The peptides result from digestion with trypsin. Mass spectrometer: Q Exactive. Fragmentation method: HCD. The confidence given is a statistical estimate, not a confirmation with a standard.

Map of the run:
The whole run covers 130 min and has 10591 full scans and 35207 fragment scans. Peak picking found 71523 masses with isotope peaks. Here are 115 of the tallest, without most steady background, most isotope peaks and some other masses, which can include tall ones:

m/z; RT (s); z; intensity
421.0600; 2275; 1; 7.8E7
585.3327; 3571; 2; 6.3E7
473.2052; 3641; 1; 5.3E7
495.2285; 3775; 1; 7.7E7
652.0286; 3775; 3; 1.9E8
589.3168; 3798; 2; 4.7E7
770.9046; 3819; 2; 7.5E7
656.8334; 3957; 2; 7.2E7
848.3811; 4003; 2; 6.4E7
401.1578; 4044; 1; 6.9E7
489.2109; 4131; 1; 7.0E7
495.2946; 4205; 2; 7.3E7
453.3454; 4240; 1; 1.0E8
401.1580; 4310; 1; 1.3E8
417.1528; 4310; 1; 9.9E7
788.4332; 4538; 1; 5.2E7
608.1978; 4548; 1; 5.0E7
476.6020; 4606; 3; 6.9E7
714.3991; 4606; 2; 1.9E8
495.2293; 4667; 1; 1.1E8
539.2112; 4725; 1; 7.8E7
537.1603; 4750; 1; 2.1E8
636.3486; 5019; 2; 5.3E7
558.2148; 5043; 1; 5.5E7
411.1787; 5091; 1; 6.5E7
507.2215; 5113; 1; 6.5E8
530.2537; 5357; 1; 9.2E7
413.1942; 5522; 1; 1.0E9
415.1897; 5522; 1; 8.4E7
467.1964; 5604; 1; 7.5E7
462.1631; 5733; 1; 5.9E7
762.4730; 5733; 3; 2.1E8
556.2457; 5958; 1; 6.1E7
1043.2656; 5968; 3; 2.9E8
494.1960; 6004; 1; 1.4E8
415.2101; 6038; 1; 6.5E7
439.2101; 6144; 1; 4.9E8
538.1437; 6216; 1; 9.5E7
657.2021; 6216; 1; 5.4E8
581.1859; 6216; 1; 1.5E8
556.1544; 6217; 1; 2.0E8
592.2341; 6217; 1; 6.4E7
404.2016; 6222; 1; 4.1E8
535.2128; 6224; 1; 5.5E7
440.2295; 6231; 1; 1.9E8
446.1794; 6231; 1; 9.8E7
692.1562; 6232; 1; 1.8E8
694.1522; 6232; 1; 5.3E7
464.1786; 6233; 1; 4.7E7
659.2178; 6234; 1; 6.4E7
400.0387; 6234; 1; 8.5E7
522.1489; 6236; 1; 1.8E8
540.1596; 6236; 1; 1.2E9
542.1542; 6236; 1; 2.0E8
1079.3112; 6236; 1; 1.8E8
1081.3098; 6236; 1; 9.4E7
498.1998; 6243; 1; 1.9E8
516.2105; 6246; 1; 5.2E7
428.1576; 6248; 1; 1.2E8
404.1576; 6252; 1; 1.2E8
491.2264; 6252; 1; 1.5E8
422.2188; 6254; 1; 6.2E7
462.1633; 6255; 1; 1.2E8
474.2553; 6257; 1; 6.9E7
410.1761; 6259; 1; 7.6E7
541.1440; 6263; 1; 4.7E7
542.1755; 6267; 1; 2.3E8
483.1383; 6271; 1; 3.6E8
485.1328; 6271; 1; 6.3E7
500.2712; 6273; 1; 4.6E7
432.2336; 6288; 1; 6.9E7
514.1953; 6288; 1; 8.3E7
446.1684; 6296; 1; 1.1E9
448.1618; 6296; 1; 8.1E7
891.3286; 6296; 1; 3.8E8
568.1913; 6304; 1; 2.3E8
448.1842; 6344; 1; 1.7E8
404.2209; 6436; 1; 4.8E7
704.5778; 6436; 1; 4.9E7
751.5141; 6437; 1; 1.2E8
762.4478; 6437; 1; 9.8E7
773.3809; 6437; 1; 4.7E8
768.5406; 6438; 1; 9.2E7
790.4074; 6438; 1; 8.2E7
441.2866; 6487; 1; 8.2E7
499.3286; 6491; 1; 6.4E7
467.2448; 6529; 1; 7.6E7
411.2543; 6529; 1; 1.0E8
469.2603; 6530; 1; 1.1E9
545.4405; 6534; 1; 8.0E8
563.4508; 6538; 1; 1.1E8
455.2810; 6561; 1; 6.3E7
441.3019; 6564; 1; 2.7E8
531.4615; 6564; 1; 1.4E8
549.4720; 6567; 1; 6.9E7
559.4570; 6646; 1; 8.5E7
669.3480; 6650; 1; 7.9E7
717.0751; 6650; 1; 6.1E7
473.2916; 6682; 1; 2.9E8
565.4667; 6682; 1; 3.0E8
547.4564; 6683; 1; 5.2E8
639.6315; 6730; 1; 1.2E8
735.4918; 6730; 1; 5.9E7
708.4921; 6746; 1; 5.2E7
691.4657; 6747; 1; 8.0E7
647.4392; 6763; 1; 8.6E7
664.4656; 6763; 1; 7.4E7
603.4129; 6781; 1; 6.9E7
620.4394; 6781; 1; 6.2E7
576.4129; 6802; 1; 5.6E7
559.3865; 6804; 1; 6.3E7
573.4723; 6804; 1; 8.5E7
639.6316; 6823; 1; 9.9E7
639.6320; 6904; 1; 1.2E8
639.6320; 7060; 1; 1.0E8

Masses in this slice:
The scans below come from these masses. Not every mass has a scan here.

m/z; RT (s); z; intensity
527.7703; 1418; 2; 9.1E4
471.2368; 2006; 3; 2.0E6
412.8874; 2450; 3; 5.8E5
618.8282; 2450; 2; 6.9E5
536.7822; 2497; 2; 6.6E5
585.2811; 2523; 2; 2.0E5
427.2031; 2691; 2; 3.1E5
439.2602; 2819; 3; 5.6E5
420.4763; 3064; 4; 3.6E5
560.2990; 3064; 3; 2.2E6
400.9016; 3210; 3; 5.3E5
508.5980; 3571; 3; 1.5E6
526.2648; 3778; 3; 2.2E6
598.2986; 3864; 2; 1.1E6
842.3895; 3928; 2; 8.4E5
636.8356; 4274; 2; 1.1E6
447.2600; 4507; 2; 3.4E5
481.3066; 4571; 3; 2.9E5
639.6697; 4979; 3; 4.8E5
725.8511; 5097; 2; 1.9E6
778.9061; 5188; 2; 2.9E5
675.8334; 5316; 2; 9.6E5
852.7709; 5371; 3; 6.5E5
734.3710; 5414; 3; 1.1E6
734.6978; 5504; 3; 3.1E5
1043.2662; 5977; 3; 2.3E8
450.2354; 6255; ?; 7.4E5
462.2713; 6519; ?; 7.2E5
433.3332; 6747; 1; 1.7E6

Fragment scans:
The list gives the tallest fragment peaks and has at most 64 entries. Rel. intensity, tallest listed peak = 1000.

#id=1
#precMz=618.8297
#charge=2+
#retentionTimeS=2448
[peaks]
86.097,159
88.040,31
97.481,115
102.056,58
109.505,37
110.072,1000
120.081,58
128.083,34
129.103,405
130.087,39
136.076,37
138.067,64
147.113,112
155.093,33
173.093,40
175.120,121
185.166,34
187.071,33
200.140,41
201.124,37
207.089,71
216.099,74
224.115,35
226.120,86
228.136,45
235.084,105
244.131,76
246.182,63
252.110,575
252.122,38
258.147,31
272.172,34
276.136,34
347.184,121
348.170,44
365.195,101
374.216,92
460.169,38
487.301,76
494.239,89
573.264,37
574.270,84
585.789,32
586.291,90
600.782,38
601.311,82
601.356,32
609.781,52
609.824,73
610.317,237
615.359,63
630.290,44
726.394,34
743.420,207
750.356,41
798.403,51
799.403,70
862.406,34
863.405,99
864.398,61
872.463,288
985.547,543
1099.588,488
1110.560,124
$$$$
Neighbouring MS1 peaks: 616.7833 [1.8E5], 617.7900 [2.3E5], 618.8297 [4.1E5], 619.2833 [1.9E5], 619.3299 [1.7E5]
Assigned peaks: 110.072 imm H; 252.110 b2+; 985.547 y8+; 1099.588 y9+; 872.463 y7+; 610.317 prec-NH3++; 743.420 y6+; 86.097 imm L/I; 347.184 b3-H2O+; 175.120 y1+; 235.084 b2-NH3+; 365.195 b3+; 374.216 y3+; 494.239 b4+; 487.301 y4+; 609.824 prec-H2O++; 615.359 y5+; 102.056 imm E; 228.136 internal-NL; 348.170 b3-NH3+; 200.140 internal-NL-CO; 750.356 b6+; 224.115 a2+; 726.394 y6-NH3+
Hits:
#1 HNLEQQIQAR: 0.99

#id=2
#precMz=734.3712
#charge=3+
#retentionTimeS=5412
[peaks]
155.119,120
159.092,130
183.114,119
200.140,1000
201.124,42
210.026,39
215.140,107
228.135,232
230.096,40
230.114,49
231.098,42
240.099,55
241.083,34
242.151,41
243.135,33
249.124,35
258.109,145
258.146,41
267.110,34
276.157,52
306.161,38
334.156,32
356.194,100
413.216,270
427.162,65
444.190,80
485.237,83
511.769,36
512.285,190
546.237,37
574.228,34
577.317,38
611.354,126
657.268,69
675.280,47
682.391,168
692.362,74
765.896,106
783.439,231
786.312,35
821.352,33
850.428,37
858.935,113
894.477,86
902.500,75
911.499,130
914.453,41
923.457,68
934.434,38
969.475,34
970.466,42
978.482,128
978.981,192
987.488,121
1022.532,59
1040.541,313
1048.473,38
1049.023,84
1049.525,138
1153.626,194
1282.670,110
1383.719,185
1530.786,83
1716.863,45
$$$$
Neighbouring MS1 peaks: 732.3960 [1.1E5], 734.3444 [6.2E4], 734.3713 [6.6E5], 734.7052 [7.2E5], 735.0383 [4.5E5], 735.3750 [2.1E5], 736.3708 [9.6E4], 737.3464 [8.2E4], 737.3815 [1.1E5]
Assigned peaks: 200.140 a2+; 1040.541 y9+; 413.216 y3+; 228.135 b2+; 783.439 y7+; 1153.626 y10+; 978.981 y16-NH3++; 512.285 y4+; 1383.719 y12+; 682.391 y6+; 258.109 internal-QE; 159.092 imm W; 911.499 y8+; 978.482 y16-H2O++; 611.354 y5+; 987.488 y16++; 858.935 y14++; 1282.670 y11+; 215.140 internal-EI-CO; 765.896 y13++; 356.194 b3+; 894.477 y8-NH3+; 485.237 b4+; 1530.786 y13+; 444.190 internal-QEW; 692.362 y12++; 923.457 y15++; 1022.532 y9-H2O+; 240.099 internal-QE-H2O; 276.157 y2+; 230.114 internal-QT; 1716.863 y14+; 231.098 internal-TE; 242.151 internal-IQ; 914.453 y15-H2O++; 258.146 y2-H2O+; 577.317 y10++; 306.161 internal-WF-CO; 1048.473 b8+; 850.428 y14-NH3++; 511.769 y9-H2O++; 249.124 internal-FT; 267.110 internal-HE; 243.135 internal-EI; 334.156 internal-WF
Hits:
#1 NIQEWFTEIEQTAVVHEK: 0.99

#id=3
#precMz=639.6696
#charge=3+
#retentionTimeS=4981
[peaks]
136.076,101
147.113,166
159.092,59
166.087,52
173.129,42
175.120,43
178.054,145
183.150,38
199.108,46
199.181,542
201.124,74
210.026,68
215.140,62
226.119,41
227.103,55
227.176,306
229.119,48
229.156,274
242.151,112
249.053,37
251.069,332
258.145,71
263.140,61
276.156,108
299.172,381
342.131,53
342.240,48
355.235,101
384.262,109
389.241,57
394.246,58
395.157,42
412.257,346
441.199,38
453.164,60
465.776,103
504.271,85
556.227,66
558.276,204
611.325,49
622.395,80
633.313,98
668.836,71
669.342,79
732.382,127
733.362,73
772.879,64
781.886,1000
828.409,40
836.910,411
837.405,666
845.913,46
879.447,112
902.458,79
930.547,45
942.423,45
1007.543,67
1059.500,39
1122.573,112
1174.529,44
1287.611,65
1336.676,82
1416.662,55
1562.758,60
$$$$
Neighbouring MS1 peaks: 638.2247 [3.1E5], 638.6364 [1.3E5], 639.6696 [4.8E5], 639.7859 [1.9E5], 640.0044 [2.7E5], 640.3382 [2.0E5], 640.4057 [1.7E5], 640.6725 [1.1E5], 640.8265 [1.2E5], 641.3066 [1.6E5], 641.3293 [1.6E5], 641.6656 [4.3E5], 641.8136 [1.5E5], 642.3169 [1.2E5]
Assigned peaks: 781.886 y13++; 837.405 y14-NH3++; 199.181 a2+; 836.910 y14-H2O++; 227.176 b2+; 147.113 y1+; 732.382 y6+; 879.447 y7+; 242.151 internal-LQ; 1122.573 y9+; 276.156 y2+; 355.235 b3+; 633.313 y5+; 504.271 y4+; 1336.676 y11+; 902.458 y15++; 669.342 y11++ isotope; 201.124 internal-VE-CO; 733.362 y12++; 258.145 y2-H2O+; 668.836 y11++; 1007.543 y8+; 556.227 internal-PEDVD; 772.879 y13-H2O++; 1562.758 y13+; 389.241 y3+; 227.103 internal-PE; 342.131 internal-PED; 611.325 y10++; 229.119 internal-VE; 199.108 internal-PE-CO; 845.913 y14++; 226.119 internal-QP; 441.199 internal-PEDV
Hits:
#1 ILQPEDVDKFVEDIEK: 0.99

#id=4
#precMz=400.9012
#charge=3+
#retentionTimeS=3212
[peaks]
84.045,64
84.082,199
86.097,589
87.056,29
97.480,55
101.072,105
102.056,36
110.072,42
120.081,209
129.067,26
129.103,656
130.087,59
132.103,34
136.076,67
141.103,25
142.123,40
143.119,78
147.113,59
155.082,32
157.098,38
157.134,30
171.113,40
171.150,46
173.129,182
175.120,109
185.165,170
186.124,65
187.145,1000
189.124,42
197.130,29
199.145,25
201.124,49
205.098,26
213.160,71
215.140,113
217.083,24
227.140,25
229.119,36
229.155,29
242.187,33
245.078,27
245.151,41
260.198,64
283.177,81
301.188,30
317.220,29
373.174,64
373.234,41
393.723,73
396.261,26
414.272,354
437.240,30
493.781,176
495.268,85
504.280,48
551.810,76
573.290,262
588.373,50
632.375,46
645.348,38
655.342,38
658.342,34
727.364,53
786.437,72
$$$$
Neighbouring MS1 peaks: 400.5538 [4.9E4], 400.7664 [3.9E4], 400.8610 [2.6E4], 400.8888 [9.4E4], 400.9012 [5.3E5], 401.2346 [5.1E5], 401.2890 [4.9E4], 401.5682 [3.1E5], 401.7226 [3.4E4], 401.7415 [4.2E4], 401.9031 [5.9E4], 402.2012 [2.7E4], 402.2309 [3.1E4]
Assigned peaks: 187.145 a2+; 86.097 imm L/I; 414.272 y4+; 84.082 imm K-NH3; 493.781 y9++; 215.140 b2+; 283.177 internal-PGK; 393.723 y7++; 786.437 y7+; 260.198 y2+; 373.174 internal-KED; 84.045 imm E-H2O; 102.056 imm E; 132.103 y1+; 658.342 y6+; 242.187 y2-H2O+; 317.220 y3+; 197.130 b2-H2O+; 396.261 y4-H2O+
Hits:
#1 TISLKEDPGKL: 0.99

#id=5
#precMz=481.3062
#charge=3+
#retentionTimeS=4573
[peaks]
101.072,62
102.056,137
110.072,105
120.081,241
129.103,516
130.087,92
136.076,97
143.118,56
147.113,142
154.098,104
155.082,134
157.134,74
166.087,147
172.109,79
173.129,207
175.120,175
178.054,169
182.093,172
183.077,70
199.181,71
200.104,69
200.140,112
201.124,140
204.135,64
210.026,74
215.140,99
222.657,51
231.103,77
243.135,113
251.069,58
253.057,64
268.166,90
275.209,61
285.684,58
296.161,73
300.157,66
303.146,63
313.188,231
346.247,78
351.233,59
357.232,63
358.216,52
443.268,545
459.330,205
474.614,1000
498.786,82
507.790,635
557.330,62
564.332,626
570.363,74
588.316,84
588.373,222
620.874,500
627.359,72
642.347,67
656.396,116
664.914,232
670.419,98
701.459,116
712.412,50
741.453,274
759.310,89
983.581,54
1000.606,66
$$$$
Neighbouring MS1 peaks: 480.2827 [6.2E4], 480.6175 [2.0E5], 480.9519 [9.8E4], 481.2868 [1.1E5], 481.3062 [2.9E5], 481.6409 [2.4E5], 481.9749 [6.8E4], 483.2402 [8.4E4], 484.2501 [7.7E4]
Assigned peaks: 129.103 y1-H2O+; 741.453 b7+; 664.914 y12++; 588.373 y5+; 173.129 a2+; 459.330 y4+; 147.113 y1+; 201.124 b2+; 102.056 imm E; 656.396 y12-NH3++; 701.459 y6+; 670.419 b6+; 130.087 y1-NH3+; 346.247 y3+; 570.363 y5-H2O+; 300.157 internal-DLA; 1000.606 y9+; 557.330 b5+; 275.209 y2+; 351.233 y6++; 285.684 y5-H2O++; 983.581 b9+
Hits:
#1 LSIKDLALELAKK: 0.99

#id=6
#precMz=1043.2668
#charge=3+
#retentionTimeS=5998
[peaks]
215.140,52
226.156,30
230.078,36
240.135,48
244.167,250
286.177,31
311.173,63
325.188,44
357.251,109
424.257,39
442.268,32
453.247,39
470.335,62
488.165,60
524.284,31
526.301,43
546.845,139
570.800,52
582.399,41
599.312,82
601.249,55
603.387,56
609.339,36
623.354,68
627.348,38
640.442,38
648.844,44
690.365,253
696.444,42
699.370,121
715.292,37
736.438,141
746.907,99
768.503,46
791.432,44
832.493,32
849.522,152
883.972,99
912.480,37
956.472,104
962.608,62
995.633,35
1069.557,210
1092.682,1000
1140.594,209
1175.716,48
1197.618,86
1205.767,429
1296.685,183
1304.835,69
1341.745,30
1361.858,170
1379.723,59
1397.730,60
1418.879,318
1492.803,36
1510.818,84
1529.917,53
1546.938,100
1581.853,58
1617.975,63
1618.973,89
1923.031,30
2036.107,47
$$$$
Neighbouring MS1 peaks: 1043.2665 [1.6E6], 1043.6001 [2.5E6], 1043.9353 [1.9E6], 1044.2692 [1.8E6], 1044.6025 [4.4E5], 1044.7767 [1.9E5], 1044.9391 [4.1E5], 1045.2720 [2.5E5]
Assigned peaks: no ion series assigned
Hits: unidentified

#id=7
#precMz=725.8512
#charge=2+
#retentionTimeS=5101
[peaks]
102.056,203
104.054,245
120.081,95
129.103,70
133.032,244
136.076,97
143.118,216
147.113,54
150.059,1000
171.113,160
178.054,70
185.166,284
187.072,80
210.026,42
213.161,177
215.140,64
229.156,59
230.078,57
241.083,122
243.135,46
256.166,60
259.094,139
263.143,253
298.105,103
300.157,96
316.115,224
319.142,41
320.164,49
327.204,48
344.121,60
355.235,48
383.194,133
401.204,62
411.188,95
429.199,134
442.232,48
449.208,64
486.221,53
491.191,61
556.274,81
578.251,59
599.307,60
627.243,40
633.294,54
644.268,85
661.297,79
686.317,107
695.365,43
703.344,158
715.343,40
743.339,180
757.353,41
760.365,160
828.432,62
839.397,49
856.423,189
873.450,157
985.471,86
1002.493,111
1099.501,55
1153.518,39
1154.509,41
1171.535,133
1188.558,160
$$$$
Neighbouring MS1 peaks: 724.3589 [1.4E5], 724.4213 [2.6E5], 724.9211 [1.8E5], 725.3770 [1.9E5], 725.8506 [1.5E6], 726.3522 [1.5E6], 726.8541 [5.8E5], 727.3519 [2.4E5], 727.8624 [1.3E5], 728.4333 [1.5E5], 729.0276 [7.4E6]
Assigned peaks: 150.059 y1+; 185.166 a2+; 263.143 y2+; 104.054 imm M; 316.115 internal-EEG; 143.118 internal-GI-CO; 102.056 imm E; 856.423 b8-NH3+; 743.339 b7-NH3+; 213.161 b2+; 760.365 b7+; 171.113 internal-GI; 1188.558 b11+; 703.344 b6+; 873.450 b8+; 259.094 internal-EE; 429.199 internal-GIEE; 1171.535 b11-NH3+; 241.083 internal-EE-H2O; 1002.493 b9+; 686.317 b6-NH3+; 298.105 internal-EEG-H2O; 300.157 internal-GIE; 120.081 imm F; 985.471 b9-NH3+; 556.274 b5+; 187.072 internal-EG; 215.140 internal-IE-CO; 449.208 y4+; 491.191 internal-NDNF; 344.121 internal-NDN; 578.251 y5+; 230.078 internal-ND; 320.164 y3+; 327.204 b3+; 442.232 b4+; 243.135 internal-IE; 319.142 internal-NFG
Hits:
#1 VINDNFGIEEGLM: 0.99

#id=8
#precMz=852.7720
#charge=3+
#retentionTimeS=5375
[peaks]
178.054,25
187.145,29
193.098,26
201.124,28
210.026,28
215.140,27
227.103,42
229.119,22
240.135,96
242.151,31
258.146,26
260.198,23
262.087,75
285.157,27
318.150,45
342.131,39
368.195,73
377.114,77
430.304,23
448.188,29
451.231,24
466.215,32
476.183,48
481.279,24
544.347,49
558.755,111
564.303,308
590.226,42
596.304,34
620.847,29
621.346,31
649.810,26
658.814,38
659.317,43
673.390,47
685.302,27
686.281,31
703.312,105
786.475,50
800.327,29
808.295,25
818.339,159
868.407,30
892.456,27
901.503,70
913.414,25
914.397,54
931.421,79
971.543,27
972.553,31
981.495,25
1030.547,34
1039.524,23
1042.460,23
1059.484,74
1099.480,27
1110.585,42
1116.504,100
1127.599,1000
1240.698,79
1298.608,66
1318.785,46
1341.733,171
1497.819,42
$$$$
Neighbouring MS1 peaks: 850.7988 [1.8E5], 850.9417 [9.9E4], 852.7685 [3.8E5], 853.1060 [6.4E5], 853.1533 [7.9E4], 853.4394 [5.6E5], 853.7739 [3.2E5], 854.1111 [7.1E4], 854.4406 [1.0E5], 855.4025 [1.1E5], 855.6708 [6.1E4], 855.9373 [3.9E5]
Assigned peaks: 1127.599 y10+; 564.303 y10++; 1341.733 y12+; 818.339 b7+; 703.312 b6+; 1116.504 b10+; 240.135 internal-GVT-H2O; 931.421 b8+; 377.114 b3+; 262.087 b2+; 1059.484 b9+; 901.503 y8+; 1298.608 b12-H2O+; 914.397 b8-NH3+; 786.475 y7+; 544.347 y5+; 476.183 b4+; 673.390 y6+; 1497.819 y14+; 227.103 internal-PE; 590.226 b5+; 342.131 internal-PED; 1030.547 y9+; 686.281 b6-NH3+; 242.151 internal-IQ; 621.346 y11++ isotope; 800.327 b7-H2O+; 448.188 a4+; 187.145 y3++; 620.847 y11++; 201.124 internal-VT; 1099.480 b10-NH3+; 215.140 internal-TL; 685.302 b6-H2O+; 285.157 internal-QGV; 258.146 internal-GVT; 913.414 b8-H2O+; 260.198 y2+; 430.304 y4+; 1042.460 b9-NH3+; 229.119 internal-LD
Hits:
#1 TC[+57.0215]DVNLDIQGVTLPEDLENGLLK: 0.99

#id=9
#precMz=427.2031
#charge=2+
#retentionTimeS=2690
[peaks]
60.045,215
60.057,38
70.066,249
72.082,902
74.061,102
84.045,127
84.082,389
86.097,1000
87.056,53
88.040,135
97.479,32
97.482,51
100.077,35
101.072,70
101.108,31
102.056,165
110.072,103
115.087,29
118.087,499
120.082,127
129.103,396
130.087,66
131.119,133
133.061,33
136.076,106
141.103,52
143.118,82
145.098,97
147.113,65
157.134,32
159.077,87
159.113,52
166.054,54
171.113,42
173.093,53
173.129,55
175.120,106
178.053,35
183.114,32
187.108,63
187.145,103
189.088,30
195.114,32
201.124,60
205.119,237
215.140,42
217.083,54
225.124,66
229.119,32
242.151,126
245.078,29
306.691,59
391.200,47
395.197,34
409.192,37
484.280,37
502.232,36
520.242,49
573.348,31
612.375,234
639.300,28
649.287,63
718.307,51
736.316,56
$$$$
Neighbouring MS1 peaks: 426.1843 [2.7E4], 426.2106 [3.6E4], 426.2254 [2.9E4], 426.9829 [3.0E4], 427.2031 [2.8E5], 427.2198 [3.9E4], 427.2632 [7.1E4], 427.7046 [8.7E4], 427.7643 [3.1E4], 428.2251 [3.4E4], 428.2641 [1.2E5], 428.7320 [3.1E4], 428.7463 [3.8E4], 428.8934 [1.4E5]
Assigned peaks: 72.082 imm V; 118.087 y1+; 84.082 imm K-NH3; 205.119 y2+; 60.045 imm S; 102.056 imm E; 88.040 imm D; 120.082 imm F; 84.045 imm E-H2O; 649.287 b5+; 187.108 y2-H2O+; 736.316 b6+; 718.307 b6-H2O+; 520.242 b4+; 391.200 b3+; 502.232 b4-H2O+; 100.077 y1-H2O+; 101.108 a1+
Hits:
#1 KFDEESV: 0.95

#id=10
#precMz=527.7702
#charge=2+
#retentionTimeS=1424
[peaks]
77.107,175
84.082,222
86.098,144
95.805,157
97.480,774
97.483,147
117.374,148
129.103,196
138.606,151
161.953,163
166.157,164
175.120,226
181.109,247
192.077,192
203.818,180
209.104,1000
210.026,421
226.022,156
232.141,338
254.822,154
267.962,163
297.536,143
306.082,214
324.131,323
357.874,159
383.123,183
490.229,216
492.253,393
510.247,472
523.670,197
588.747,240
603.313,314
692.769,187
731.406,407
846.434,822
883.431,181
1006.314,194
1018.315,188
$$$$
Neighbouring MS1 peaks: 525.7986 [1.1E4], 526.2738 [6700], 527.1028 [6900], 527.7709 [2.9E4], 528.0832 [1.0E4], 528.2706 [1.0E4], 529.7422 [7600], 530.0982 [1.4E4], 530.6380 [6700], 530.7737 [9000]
Assigned peaks: 209.104 b2+; 846.434 y7+; 731.406 y6+; 492.253 y8++; 232.141 y2+; 324.131 b3+; 603.313 y5+; 181.109 a2+; 175.120 y1+; 84.082 imm K-NH3; 490.229 y4+; 86.098 imm L/I
Hits:
#1 AHDKLEEGR: 0.99

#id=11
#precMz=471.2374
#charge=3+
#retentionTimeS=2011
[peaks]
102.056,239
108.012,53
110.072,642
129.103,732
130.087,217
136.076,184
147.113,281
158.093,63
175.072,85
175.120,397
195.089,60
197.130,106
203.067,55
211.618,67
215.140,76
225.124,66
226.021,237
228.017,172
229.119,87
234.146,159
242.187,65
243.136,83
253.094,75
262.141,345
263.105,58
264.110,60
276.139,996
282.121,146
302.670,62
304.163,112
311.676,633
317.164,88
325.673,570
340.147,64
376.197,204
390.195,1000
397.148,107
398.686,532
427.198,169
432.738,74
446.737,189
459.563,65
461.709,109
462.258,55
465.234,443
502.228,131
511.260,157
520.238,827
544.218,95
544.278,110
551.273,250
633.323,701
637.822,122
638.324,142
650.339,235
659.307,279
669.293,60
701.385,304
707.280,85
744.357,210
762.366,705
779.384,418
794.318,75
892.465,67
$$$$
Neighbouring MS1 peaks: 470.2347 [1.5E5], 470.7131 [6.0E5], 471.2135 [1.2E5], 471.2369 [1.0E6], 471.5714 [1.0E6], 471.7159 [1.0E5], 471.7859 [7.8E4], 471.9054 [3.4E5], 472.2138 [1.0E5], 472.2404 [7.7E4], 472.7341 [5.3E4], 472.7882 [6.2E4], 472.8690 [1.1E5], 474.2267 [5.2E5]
Assigned peaks: 390.195 b6++; 276.139 b4++; 520.238 y4+; 762.366 y6+; 633.323 y5+; 110.072 imm H; 325.673 b5++; 465.234 prec-H2O+++; 779.384 b6+; 175.120 y1+; 551.273 b4+; 102.056 imm E; 650.339 b5+; 744.357 y6-H2O+; 446.737 b7++; 511.260 b8++; 638.324 y10++ isotope; 502.228 y4-H2O+; 637.822 y10++; 304.163 y2+; 317.164 y5++; 229.119 internal-EV; 243.136 internal-EL; 215.140 internal-EL-CO; 211.618 b3++; 892.465 b7+; 225.124 internal-EL-H2O; 158.093 y1-NH3+
Hits:
#1 HRQEVELESER: 0.99

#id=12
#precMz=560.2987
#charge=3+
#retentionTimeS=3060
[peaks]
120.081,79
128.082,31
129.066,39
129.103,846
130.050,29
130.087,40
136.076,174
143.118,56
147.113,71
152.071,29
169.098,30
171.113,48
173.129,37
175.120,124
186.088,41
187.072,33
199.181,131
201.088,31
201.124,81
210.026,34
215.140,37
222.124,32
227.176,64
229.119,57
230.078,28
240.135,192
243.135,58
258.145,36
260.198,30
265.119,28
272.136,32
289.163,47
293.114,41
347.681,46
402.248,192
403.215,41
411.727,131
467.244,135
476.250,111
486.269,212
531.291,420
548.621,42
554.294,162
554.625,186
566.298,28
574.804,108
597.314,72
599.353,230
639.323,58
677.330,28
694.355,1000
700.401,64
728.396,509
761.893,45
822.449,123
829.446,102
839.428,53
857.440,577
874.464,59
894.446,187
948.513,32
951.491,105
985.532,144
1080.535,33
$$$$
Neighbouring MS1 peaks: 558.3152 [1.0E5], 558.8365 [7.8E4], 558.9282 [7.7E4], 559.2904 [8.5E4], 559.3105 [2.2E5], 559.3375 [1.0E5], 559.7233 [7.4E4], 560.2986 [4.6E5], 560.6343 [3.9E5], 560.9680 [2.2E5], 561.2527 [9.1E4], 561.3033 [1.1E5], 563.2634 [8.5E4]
Assigned peaks: 694.355 y5+; 857.440 b7+; 728.396 b6+; 531.291 y4+; 599.353 b5+; 486.269 b4+; 402.248 y3+; 240.135 internal-EK-H2O; 554.625 prec-NH3+++; 136.076 imm Y; 554.294 prec-H2O+++; 985.532 b8+; 467.244 y7-H2O++; 411.727 y6++; 175.120 y1+; 822.449 y6+; 476.250 y7++; 574.804 b9++; 951.491 y7+; 829.446 a7+; 201.124 internal-LS; 597.314 y9++; 700.401 a6+; 243.135 internal-EL; 639.323 b10++; 839.428 b7-H2O+; 289.163 y2+; 347.681 y5++; 761.893 y12++; 403.215 y6-NH3++; 293.114 internal-YE; 215.140 internal-EL-CO; 173.129 internal-LS-CO; 258.145 internal-EK; 1080.535 y8+; 272.136 y2-NH3+; 677.330 y5-NH3+; 265.119 internal-YE-CO
Hits:
#1 RLSELEEKYEINR: 0.99

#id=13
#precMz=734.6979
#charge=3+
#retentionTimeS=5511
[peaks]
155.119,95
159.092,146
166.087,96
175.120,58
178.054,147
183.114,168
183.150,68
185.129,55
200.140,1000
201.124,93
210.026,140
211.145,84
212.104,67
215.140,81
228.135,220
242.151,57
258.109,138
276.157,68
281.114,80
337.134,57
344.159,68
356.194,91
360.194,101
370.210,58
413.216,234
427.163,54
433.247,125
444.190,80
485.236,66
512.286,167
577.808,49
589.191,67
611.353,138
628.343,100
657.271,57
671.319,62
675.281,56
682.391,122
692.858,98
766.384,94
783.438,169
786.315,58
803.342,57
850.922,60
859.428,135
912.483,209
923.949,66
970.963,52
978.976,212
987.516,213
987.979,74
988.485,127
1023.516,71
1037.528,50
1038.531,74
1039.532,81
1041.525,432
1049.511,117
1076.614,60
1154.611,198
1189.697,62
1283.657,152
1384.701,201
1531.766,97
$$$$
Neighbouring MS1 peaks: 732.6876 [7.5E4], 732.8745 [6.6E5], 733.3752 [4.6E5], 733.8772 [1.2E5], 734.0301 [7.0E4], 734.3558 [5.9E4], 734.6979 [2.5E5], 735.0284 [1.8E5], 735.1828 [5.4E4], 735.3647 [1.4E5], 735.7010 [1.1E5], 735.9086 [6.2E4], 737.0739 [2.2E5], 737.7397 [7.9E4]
Relative to scan 2, the neutral mass is about 0.98 Da heavier. The peaks in common include scan 2's b3+, b4+, y2+, y3+, y4+, y5+, y6+ and y7+. Moved by the same mass, divided by the ion's charge: scan 2's y8+ to 912.483, y9+ to 1041.525, y10+ to 1154.611, y10++ to 577.808, y11+ to 1283.657.
Assigned peaks: 200.140 a2+; 1041.525 y9+; 413.216 y3+; 228.135 b2+; 978.976 y16-H2O++; 912.483 y8+; 1384.701 y12+; 1154.611 y10+; 783.438 y7+; 512.286 y4+; 1283.657 y11+; 159.092 imm W; 258.109 internal-QE; 611.353 y5+; 859.428 y14++; 988.485 y16++ isotope; 682.391 y6+; 692.858 y12++; 1531.766 y13+; 766.384 y13++; 356.194 b3+; 444.190 internal-QEW; 987.979 y16++; 1023.516 y9-H2O+; 276.157 y2+; 485.236 b4+; 923.949 y15++; 671.319 b5+; 850.922 y14-NH3++; 242.151 internal-IQ; 577.808 y10++
Hits:
#1 NIQEWFTEIEQ[+0.9840]TAVVHEK: 0.99

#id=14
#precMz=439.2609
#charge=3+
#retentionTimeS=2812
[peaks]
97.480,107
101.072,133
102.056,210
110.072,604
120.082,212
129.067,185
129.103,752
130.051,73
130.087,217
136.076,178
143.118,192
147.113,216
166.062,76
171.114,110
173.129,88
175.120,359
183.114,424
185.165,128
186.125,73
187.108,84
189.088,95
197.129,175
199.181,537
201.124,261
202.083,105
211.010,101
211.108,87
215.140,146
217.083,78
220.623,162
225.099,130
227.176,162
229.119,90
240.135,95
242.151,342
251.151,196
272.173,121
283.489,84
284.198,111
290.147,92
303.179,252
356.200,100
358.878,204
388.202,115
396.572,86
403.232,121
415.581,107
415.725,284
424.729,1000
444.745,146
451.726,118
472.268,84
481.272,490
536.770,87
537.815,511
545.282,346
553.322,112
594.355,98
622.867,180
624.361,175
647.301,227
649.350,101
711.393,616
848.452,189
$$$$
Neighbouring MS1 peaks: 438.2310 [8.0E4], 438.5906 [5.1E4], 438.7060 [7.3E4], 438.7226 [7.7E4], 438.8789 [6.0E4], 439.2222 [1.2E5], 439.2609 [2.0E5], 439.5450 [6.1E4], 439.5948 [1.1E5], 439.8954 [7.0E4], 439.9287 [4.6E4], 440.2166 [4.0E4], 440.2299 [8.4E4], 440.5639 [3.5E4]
Assigned peaks: 424.729 y8++; 711.393 y7+; 110.072 imm H; 199.181 internal-IL-CO; 537.815 y10++; 481.272 y9++; 175.120 y1+; 242.151 b3+; 415.725 y8-H2O++; 303.179 y3+; 358.878 y10+++; 251.151 internal-LH; 143.118 internal-GI-CO; 848.452 y8+; 129.067 b2+; 622.867 y12++; 624.361 y6+; 220.623 y4++; 227.176 internal-IL; 101.072 a2+; 225.099 internal-HS; 553.322 y5+; 284.198 internal-GIL; 171.114 internal-GI; 415.581 y12+++; 356.200 y7++; 594.355 y11++; 396.572 y11+++; 472.268 y9-H2O++
Hits:
#1 AGILLHSAIHGAR: 0.99

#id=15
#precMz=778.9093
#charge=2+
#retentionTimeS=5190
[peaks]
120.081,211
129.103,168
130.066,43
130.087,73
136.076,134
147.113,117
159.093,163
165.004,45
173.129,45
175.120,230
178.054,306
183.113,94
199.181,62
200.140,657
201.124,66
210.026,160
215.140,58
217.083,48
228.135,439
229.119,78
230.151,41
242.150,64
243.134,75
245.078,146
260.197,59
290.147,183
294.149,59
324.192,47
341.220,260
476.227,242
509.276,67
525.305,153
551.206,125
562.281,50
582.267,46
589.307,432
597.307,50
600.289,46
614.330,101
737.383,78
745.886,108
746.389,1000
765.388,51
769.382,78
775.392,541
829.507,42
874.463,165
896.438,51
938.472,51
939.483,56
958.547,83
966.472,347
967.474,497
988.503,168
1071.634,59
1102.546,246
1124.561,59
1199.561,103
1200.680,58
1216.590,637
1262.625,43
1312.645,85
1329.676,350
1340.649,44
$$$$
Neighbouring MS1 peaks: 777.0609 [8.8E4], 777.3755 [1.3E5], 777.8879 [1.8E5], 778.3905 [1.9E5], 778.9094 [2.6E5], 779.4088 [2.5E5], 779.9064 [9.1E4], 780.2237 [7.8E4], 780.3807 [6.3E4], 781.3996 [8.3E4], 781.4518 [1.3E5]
Assigned peaks: 200.140 a2+; 1216.590 y9+; 775.392 y5+; 228.135 b2+; 589.307 y4+; 1329.676 y10+; 341.220 b3+; 1102.546 y8+; 476.227 y3+; 175.120 y1+; 290.147 y2+; 988.503 y7+; 874.463 y6+; 159.093 imm W; 1199.561 y9-NH3+; 1312.645 y10-NH3+; 765.388 b7-NH3+; 324.192 b3-NH3+; 600.289 y9-NH3++
Hits:
#1 NLLNNNVWLWDR: 0.99

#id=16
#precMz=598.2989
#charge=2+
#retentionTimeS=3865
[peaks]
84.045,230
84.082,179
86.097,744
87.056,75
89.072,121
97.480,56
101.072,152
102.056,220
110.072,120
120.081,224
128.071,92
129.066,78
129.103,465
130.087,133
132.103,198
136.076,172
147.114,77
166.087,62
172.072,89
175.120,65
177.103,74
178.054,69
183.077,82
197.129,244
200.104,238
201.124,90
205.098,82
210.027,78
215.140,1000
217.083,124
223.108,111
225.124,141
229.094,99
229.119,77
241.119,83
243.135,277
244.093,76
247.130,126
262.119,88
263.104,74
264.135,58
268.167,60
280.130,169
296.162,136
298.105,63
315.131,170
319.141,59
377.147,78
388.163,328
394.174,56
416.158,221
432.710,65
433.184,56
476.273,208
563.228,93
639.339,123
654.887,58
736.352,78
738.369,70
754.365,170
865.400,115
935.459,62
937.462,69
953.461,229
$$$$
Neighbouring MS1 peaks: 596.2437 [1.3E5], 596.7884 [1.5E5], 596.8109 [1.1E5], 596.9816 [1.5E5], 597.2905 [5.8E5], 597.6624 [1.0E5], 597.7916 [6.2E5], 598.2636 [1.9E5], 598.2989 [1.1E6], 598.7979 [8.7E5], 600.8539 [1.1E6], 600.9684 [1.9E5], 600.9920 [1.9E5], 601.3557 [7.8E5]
Assigned peaks: 215.140 a2+; 86.097 imm L/I; 243.135 b2+; 200.104 internal-AQ; 84.045 imm E-H2O; 953.461 y8+; 102.056 a1+; 476.273 y4+; 132.103 y1+; 84.082 imm K-NH3; 136.076 imm Y; 315.131 internal-AQD; 754.365 y6+; 101.072 imm Q; 225.124 b2-H2O+; 296.162 b3-H2O+; 247.130 y2+; 217.083 internal-TD; 639.339 y5+; 865.400 y7-NH3+; 736.352 y6-H2O+; 229.119 y2-H2O+; 244.093 internal-QD; 432.710 y7-H2O++; 935.459 y8-H2O+
Hits:
#1 EIAQDYKTDL: 0.99

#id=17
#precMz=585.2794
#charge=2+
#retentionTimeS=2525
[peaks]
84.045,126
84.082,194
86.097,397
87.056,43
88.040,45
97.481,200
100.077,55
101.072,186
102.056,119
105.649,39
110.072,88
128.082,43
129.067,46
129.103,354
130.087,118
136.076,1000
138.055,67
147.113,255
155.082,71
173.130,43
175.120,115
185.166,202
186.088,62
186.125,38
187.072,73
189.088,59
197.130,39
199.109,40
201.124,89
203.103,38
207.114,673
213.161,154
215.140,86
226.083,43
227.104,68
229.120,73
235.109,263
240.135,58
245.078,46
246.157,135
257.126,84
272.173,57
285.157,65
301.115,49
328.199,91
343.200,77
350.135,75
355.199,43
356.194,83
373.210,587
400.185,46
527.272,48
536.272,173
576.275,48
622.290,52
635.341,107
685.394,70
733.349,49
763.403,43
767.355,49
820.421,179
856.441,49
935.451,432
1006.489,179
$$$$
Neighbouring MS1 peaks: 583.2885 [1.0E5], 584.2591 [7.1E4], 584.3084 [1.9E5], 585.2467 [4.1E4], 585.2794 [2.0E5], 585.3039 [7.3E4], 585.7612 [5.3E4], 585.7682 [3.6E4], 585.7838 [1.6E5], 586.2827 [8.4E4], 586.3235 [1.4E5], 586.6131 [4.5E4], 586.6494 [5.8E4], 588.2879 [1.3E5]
Assigned peaks: 136.076 imm Y; 207.114 a2+; 373.210 y3+; 935.451 y8+; 129.103 y1-H2O+; 235.109 b2+; 147.113 y1+; 84.082 imm K-NH3; 101.072 imm Q; 1006.489 y9+; 820.421 y7+; 536.272 y4+; 84.045 imm E-H2O; 102.056 imm E; 130.087 y1-NH3+; 635.341 y5+; 350.135 b3+; 187.072 internal-AN[+0.9840]; 227.104 internal-PE; 285.157 internal-GQV; 186.088 internal-GQ; 301.115 internal-N[+0.9840]GQ; 576.275 prec-H2O++; 400.185 internal-N[+0.9840]GQV; 355.199 y3-H2O+; 763.403 y6+; 199.109 internal-PE-CO
Hits:
#1 YAN[+0.9840]GQVYPEK: 0.99

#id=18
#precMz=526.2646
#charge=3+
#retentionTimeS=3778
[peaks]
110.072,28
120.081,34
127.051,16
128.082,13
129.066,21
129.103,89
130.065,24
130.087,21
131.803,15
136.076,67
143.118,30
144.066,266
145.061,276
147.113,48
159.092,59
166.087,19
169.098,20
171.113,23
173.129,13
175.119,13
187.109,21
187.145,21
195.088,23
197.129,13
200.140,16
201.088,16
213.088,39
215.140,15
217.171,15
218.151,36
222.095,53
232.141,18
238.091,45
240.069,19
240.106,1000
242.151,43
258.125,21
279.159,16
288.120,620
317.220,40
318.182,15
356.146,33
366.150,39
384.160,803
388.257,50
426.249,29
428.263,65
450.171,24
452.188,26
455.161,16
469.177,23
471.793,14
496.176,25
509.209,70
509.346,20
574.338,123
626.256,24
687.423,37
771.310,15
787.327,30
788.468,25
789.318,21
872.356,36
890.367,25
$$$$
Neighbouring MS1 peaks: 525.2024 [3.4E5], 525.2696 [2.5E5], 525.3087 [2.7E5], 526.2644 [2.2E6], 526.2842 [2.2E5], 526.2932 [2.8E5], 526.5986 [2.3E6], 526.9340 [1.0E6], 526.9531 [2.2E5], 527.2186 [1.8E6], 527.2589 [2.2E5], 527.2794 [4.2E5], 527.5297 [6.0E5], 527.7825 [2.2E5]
Assigned peaks: 240.106 b5-H2O++; 574.338 y5+; 129.103 y1-H2O+; 136.076 imm Y; 159.092 imm W; 388.257 y4+; 147.113 y1+; 242.151 internal-AVA; 317.220 y3+; 687.423 y6+; 872.356 b8-H2O+; 218.151 y2+; 110.072 imm H; 788.468 y7+; 890.367 b8+; 626.256 b6+; 789.318 b7+; 130.087 y1-NH3+; 279.159 y5-NH3++; 200.140 y2-H2O+; 771.310 b7-H2O+
Hits:
#1 TNGHSEYTLWAVAK: 0.99

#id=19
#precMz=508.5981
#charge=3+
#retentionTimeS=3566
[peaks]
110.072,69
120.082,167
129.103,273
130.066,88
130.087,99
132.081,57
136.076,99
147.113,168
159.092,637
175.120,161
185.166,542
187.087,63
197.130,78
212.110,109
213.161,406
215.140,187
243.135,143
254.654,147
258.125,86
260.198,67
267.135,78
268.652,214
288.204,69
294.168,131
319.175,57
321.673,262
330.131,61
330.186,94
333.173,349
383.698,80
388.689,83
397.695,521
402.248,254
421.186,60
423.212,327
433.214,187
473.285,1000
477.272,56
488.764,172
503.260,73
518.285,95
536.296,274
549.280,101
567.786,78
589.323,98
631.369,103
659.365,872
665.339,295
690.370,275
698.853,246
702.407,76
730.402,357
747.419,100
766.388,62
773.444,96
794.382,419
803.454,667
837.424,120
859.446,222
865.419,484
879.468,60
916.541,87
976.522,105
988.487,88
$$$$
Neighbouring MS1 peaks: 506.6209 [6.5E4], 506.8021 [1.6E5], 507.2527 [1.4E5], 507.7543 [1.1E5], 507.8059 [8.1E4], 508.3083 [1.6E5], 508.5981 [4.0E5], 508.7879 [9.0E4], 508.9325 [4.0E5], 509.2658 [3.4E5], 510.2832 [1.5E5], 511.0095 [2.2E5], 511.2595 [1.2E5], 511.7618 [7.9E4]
Assigned peaks: 473.285 y4+; 659.365 y5+; 159.092 imm W; 397.695 b6++; 865.419 b7+; 794.382 b6+; 730.402 y6+; 333.173 b5++; 423.212 b3+; 665.339 b5+; 536.296 b4+; 321.673 y5-NH3++; 402.248 y3+; 859.446 y7+; 268.652 b4++; 215.140 internal-EL-CO; 433.214 b7++; 175.120 y1+; 243.135 internal-EL; 294.168 b2+; 837.424 a7+; 212.110 b3++; 518.285 b4-H2O+; 330.186 y5++; 988.487 y8+; 258.125 internal-AW; 388.689 b6-H2O++; 110.072 imm H; 288.204 y2+; 766.388 a6+; 330.131 internal-EEA
Hits:
#1 RHELEEAWANLR: 0.99

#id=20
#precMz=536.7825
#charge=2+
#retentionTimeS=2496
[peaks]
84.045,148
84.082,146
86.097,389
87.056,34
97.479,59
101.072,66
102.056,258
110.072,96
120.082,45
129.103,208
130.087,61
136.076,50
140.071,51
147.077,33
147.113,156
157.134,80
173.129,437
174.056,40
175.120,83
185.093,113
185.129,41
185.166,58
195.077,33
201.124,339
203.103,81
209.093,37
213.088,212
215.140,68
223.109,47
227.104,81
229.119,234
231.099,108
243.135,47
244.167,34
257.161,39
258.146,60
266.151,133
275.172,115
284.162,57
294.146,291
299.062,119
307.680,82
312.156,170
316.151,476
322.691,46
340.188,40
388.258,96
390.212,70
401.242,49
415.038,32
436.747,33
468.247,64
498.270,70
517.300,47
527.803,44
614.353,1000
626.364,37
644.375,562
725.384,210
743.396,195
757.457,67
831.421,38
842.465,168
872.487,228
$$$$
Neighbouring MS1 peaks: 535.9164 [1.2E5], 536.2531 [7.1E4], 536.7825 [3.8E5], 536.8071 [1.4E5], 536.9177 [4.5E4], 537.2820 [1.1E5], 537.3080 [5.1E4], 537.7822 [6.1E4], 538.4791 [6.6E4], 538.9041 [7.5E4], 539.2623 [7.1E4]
Assigned peaks: 614.353 y5+; 86.097 imm L/I; 102.056 a1+; 213.088 b2-H2O+; 725.384 y6-H2O+; 129.103 y1-H2O+; 743.396 y6+; 312.156 b3-H2O+; 842.465 y7+; 147.113 y1+; 84.045 imm E-H2O; 84.082 imm K-NH3; 275.172 y2+; 231.099 b2+; 388.258 y3+; 307.680 y5++; 203.103 a2+; 101.072 imm Q; 468.247 internal-PEIQ; 130.087 y1-NH3+; 258.146 y2-NH3+; 517.300 y4+; 340.188 internal-PEI; 257.161 y2-H2O+
Hits:
#1 ETVEPEIQK: 0.99

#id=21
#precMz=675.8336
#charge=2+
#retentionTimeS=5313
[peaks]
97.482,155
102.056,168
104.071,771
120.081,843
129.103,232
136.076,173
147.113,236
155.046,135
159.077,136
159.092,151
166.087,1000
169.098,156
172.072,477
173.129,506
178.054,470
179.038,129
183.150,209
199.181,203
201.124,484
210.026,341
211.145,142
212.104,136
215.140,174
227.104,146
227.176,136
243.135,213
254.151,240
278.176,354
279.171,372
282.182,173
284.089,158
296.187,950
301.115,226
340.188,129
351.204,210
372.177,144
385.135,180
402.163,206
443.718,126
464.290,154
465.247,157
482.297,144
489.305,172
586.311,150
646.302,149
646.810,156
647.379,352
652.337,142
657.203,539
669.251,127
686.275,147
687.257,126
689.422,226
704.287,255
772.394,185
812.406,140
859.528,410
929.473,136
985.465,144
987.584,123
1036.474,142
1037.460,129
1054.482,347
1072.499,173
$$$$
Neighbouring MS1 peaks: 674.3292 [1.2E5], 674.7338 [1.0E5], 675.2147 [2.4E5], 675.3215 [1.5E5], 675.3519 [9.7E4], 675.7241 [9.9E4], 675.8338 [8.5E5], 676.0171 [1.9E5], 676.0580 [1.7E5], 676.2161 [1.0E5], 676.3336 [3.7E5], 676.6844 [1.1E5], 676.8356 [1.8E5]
Assigned peaks: 166.087 y1+; 120.081 imm F; 172.072 b2+; 279.171 y2+; 647.379 y6+; 1054.482 b11-H2O+; 704.287 b7+; 301.115 b3+; 402.163 b4+; 385.135 b4-NH3+; 1072.499 b11+; 282.182 internal-PIA; 102.056 imm E; 284.089 b3-NH3+; 686.275 b7-H2O+; 482.297 internal-PIASI; 985.465 b10+; 155.046 b2-NH3+; 687.257 b7-NH3+
Hits:
#1 GNETSTNPIASIF: 0.99

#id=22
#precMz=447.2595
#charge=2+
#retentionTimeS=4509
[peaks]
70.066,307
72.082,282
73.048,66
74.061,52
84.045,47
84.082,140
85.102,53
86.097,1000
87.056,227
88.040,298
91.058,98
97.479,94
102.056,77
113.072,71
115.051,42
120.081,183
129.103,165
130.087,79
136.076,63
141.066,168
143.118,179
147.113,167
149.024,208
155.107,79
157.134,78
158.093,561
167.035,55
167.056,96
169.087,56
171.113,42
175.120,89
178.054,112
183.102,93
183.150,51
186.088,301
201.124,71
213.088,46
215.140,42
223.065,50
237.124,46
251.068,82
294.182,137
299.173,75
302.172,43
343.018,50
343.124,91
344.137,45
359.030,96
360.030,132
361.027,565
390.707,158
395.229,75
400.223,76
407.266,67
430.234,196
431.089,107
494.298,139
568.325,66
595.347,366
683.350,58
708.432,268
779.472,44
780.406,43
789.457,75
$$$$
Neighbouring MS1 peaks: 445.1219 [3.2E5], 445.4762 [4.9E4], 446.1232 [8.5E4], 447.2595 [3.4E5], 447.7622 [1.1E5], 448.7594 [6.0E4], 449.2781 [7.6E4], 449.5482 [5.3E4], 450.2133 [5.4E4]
Assigned peaks: 86.097 imm L/I; 158.093 a2+; 595.347 y5+; 186.088 b2+; 708.432 y6+; 87.056 a1+; 120.081 imm F; 147.113 y1+; 129.103 y1-H2O+; 84.082 imm K-NH3; 494.298 y4+; 294.182 y2+; 130.087 y1-NH3+; 400.223 b4+; 299.173 b3+; 201.124 internal-SL; 407.266 y3+; 74.061 imm T; 779.472 y7+; 302.172 internal-LTS; 215.140 internal-LT
Hits:
#1 NALTSLFK: 0.99

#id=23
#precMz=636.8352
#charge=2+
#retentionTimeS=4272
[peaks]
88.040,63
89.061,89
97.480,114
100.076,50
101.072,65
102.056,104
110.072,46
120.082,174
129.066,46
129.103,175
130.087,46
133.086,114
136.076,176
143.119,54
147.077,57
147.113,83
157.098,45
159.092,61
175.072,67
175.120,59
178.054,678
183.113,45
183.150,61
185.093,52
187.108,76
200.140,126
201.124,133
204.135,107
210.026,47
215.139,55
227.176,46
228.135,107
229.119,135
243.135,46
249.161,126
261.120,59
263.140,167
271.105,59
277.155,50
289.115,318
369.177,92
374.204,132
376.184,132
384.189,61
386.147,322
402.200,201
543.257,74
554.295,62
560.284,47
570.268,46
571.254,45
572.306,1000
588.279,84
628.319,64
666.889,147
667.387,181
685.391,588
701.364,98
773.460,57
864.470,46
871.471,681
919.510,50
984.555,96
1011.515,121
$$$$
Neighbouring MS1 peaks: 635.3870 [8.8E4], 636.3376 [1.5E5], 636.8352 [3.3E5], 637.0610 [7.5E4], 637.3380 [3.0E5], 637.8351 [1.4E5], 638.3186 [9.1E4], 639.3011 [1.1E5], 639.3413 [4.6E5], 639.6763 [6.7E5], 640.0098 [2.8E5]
Assigned peaks: 572.306 y6+; 871.471 y8+; 685.391 y7+; 289.115 b3+; 402.200 b4+; 129.103 y1-H2O+; 376.184 y4+; 374.204 a4+; 200.140 internal-NL-CO; 204.135 y2+; 228.135 internal-NL; 701.364 b6+; 984.555 y9+; 369.177 internal-PVGD; 588.279 b5+; 147.113 y1+; 187.108 y2-NH3+; 175.072 b2+; 628.319 prec-NH3++; 88.040 imm D; 554.295 y6-H2O+; 384.189 b4-H2O+; 159.092 imm W; 271.105 b3-H2O+; 261.120 a3+; 147.077 a2+; 560.284 a5+; 570.268 b5-H2O+; 130.087 y1-NH3+; 571.254 b5-NH3+; 157.098 internal-VG
Hits:
#1 SSNLWLPVGDGK: 0.99

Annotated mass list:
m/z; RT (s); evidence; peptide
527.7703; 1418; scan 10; AHDKLEEGR
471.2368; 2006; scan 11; HRQEVELESER
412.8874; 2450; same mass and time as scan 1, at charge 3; HNLEQQIQAR
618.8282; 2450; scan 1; HNLEQQIQAR
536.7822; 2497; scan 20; ETVEPEIQK
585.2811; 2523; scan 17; YAN[+0.9840]GQVYPEK
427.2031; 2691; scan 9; KFDEESV
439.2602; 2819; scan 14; AGILLHSAIHGAR
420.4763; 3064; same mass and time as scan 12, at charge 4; RLSELEEKYEINR
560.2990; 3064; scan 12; RLSELEEKYEINR
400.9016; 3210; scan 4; TISLKEDPGKL
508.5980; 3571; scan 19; RHELEEAWANLR
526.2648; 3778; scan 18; TNGHSEYTLWAVAK
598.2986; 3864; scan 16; EIAQDYKTDL
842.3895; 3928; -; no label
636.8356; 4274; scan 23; SSNLWLPVGDGK
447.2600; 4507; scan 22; NALTSLFK
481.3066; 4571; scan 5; LSIKDLALELAKK
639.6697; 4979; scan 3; ILQPEDVDKFVEDIEK
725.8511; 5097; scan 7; VINDNFGIEEGLM
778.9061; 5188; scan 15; NLLNNNVWLWDR
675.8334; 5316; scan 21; GNETSTNPIASIF
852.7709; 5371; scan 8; TC[+57.0215]DVNLDIQGVTLPEDLENGLLK
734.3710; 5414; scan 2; NIQEWFTEIEQTAVVHEK
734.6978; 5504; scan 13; NIQEWFTEIEQ[+0.9840]TAVVHEK
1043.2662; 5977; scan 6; no label
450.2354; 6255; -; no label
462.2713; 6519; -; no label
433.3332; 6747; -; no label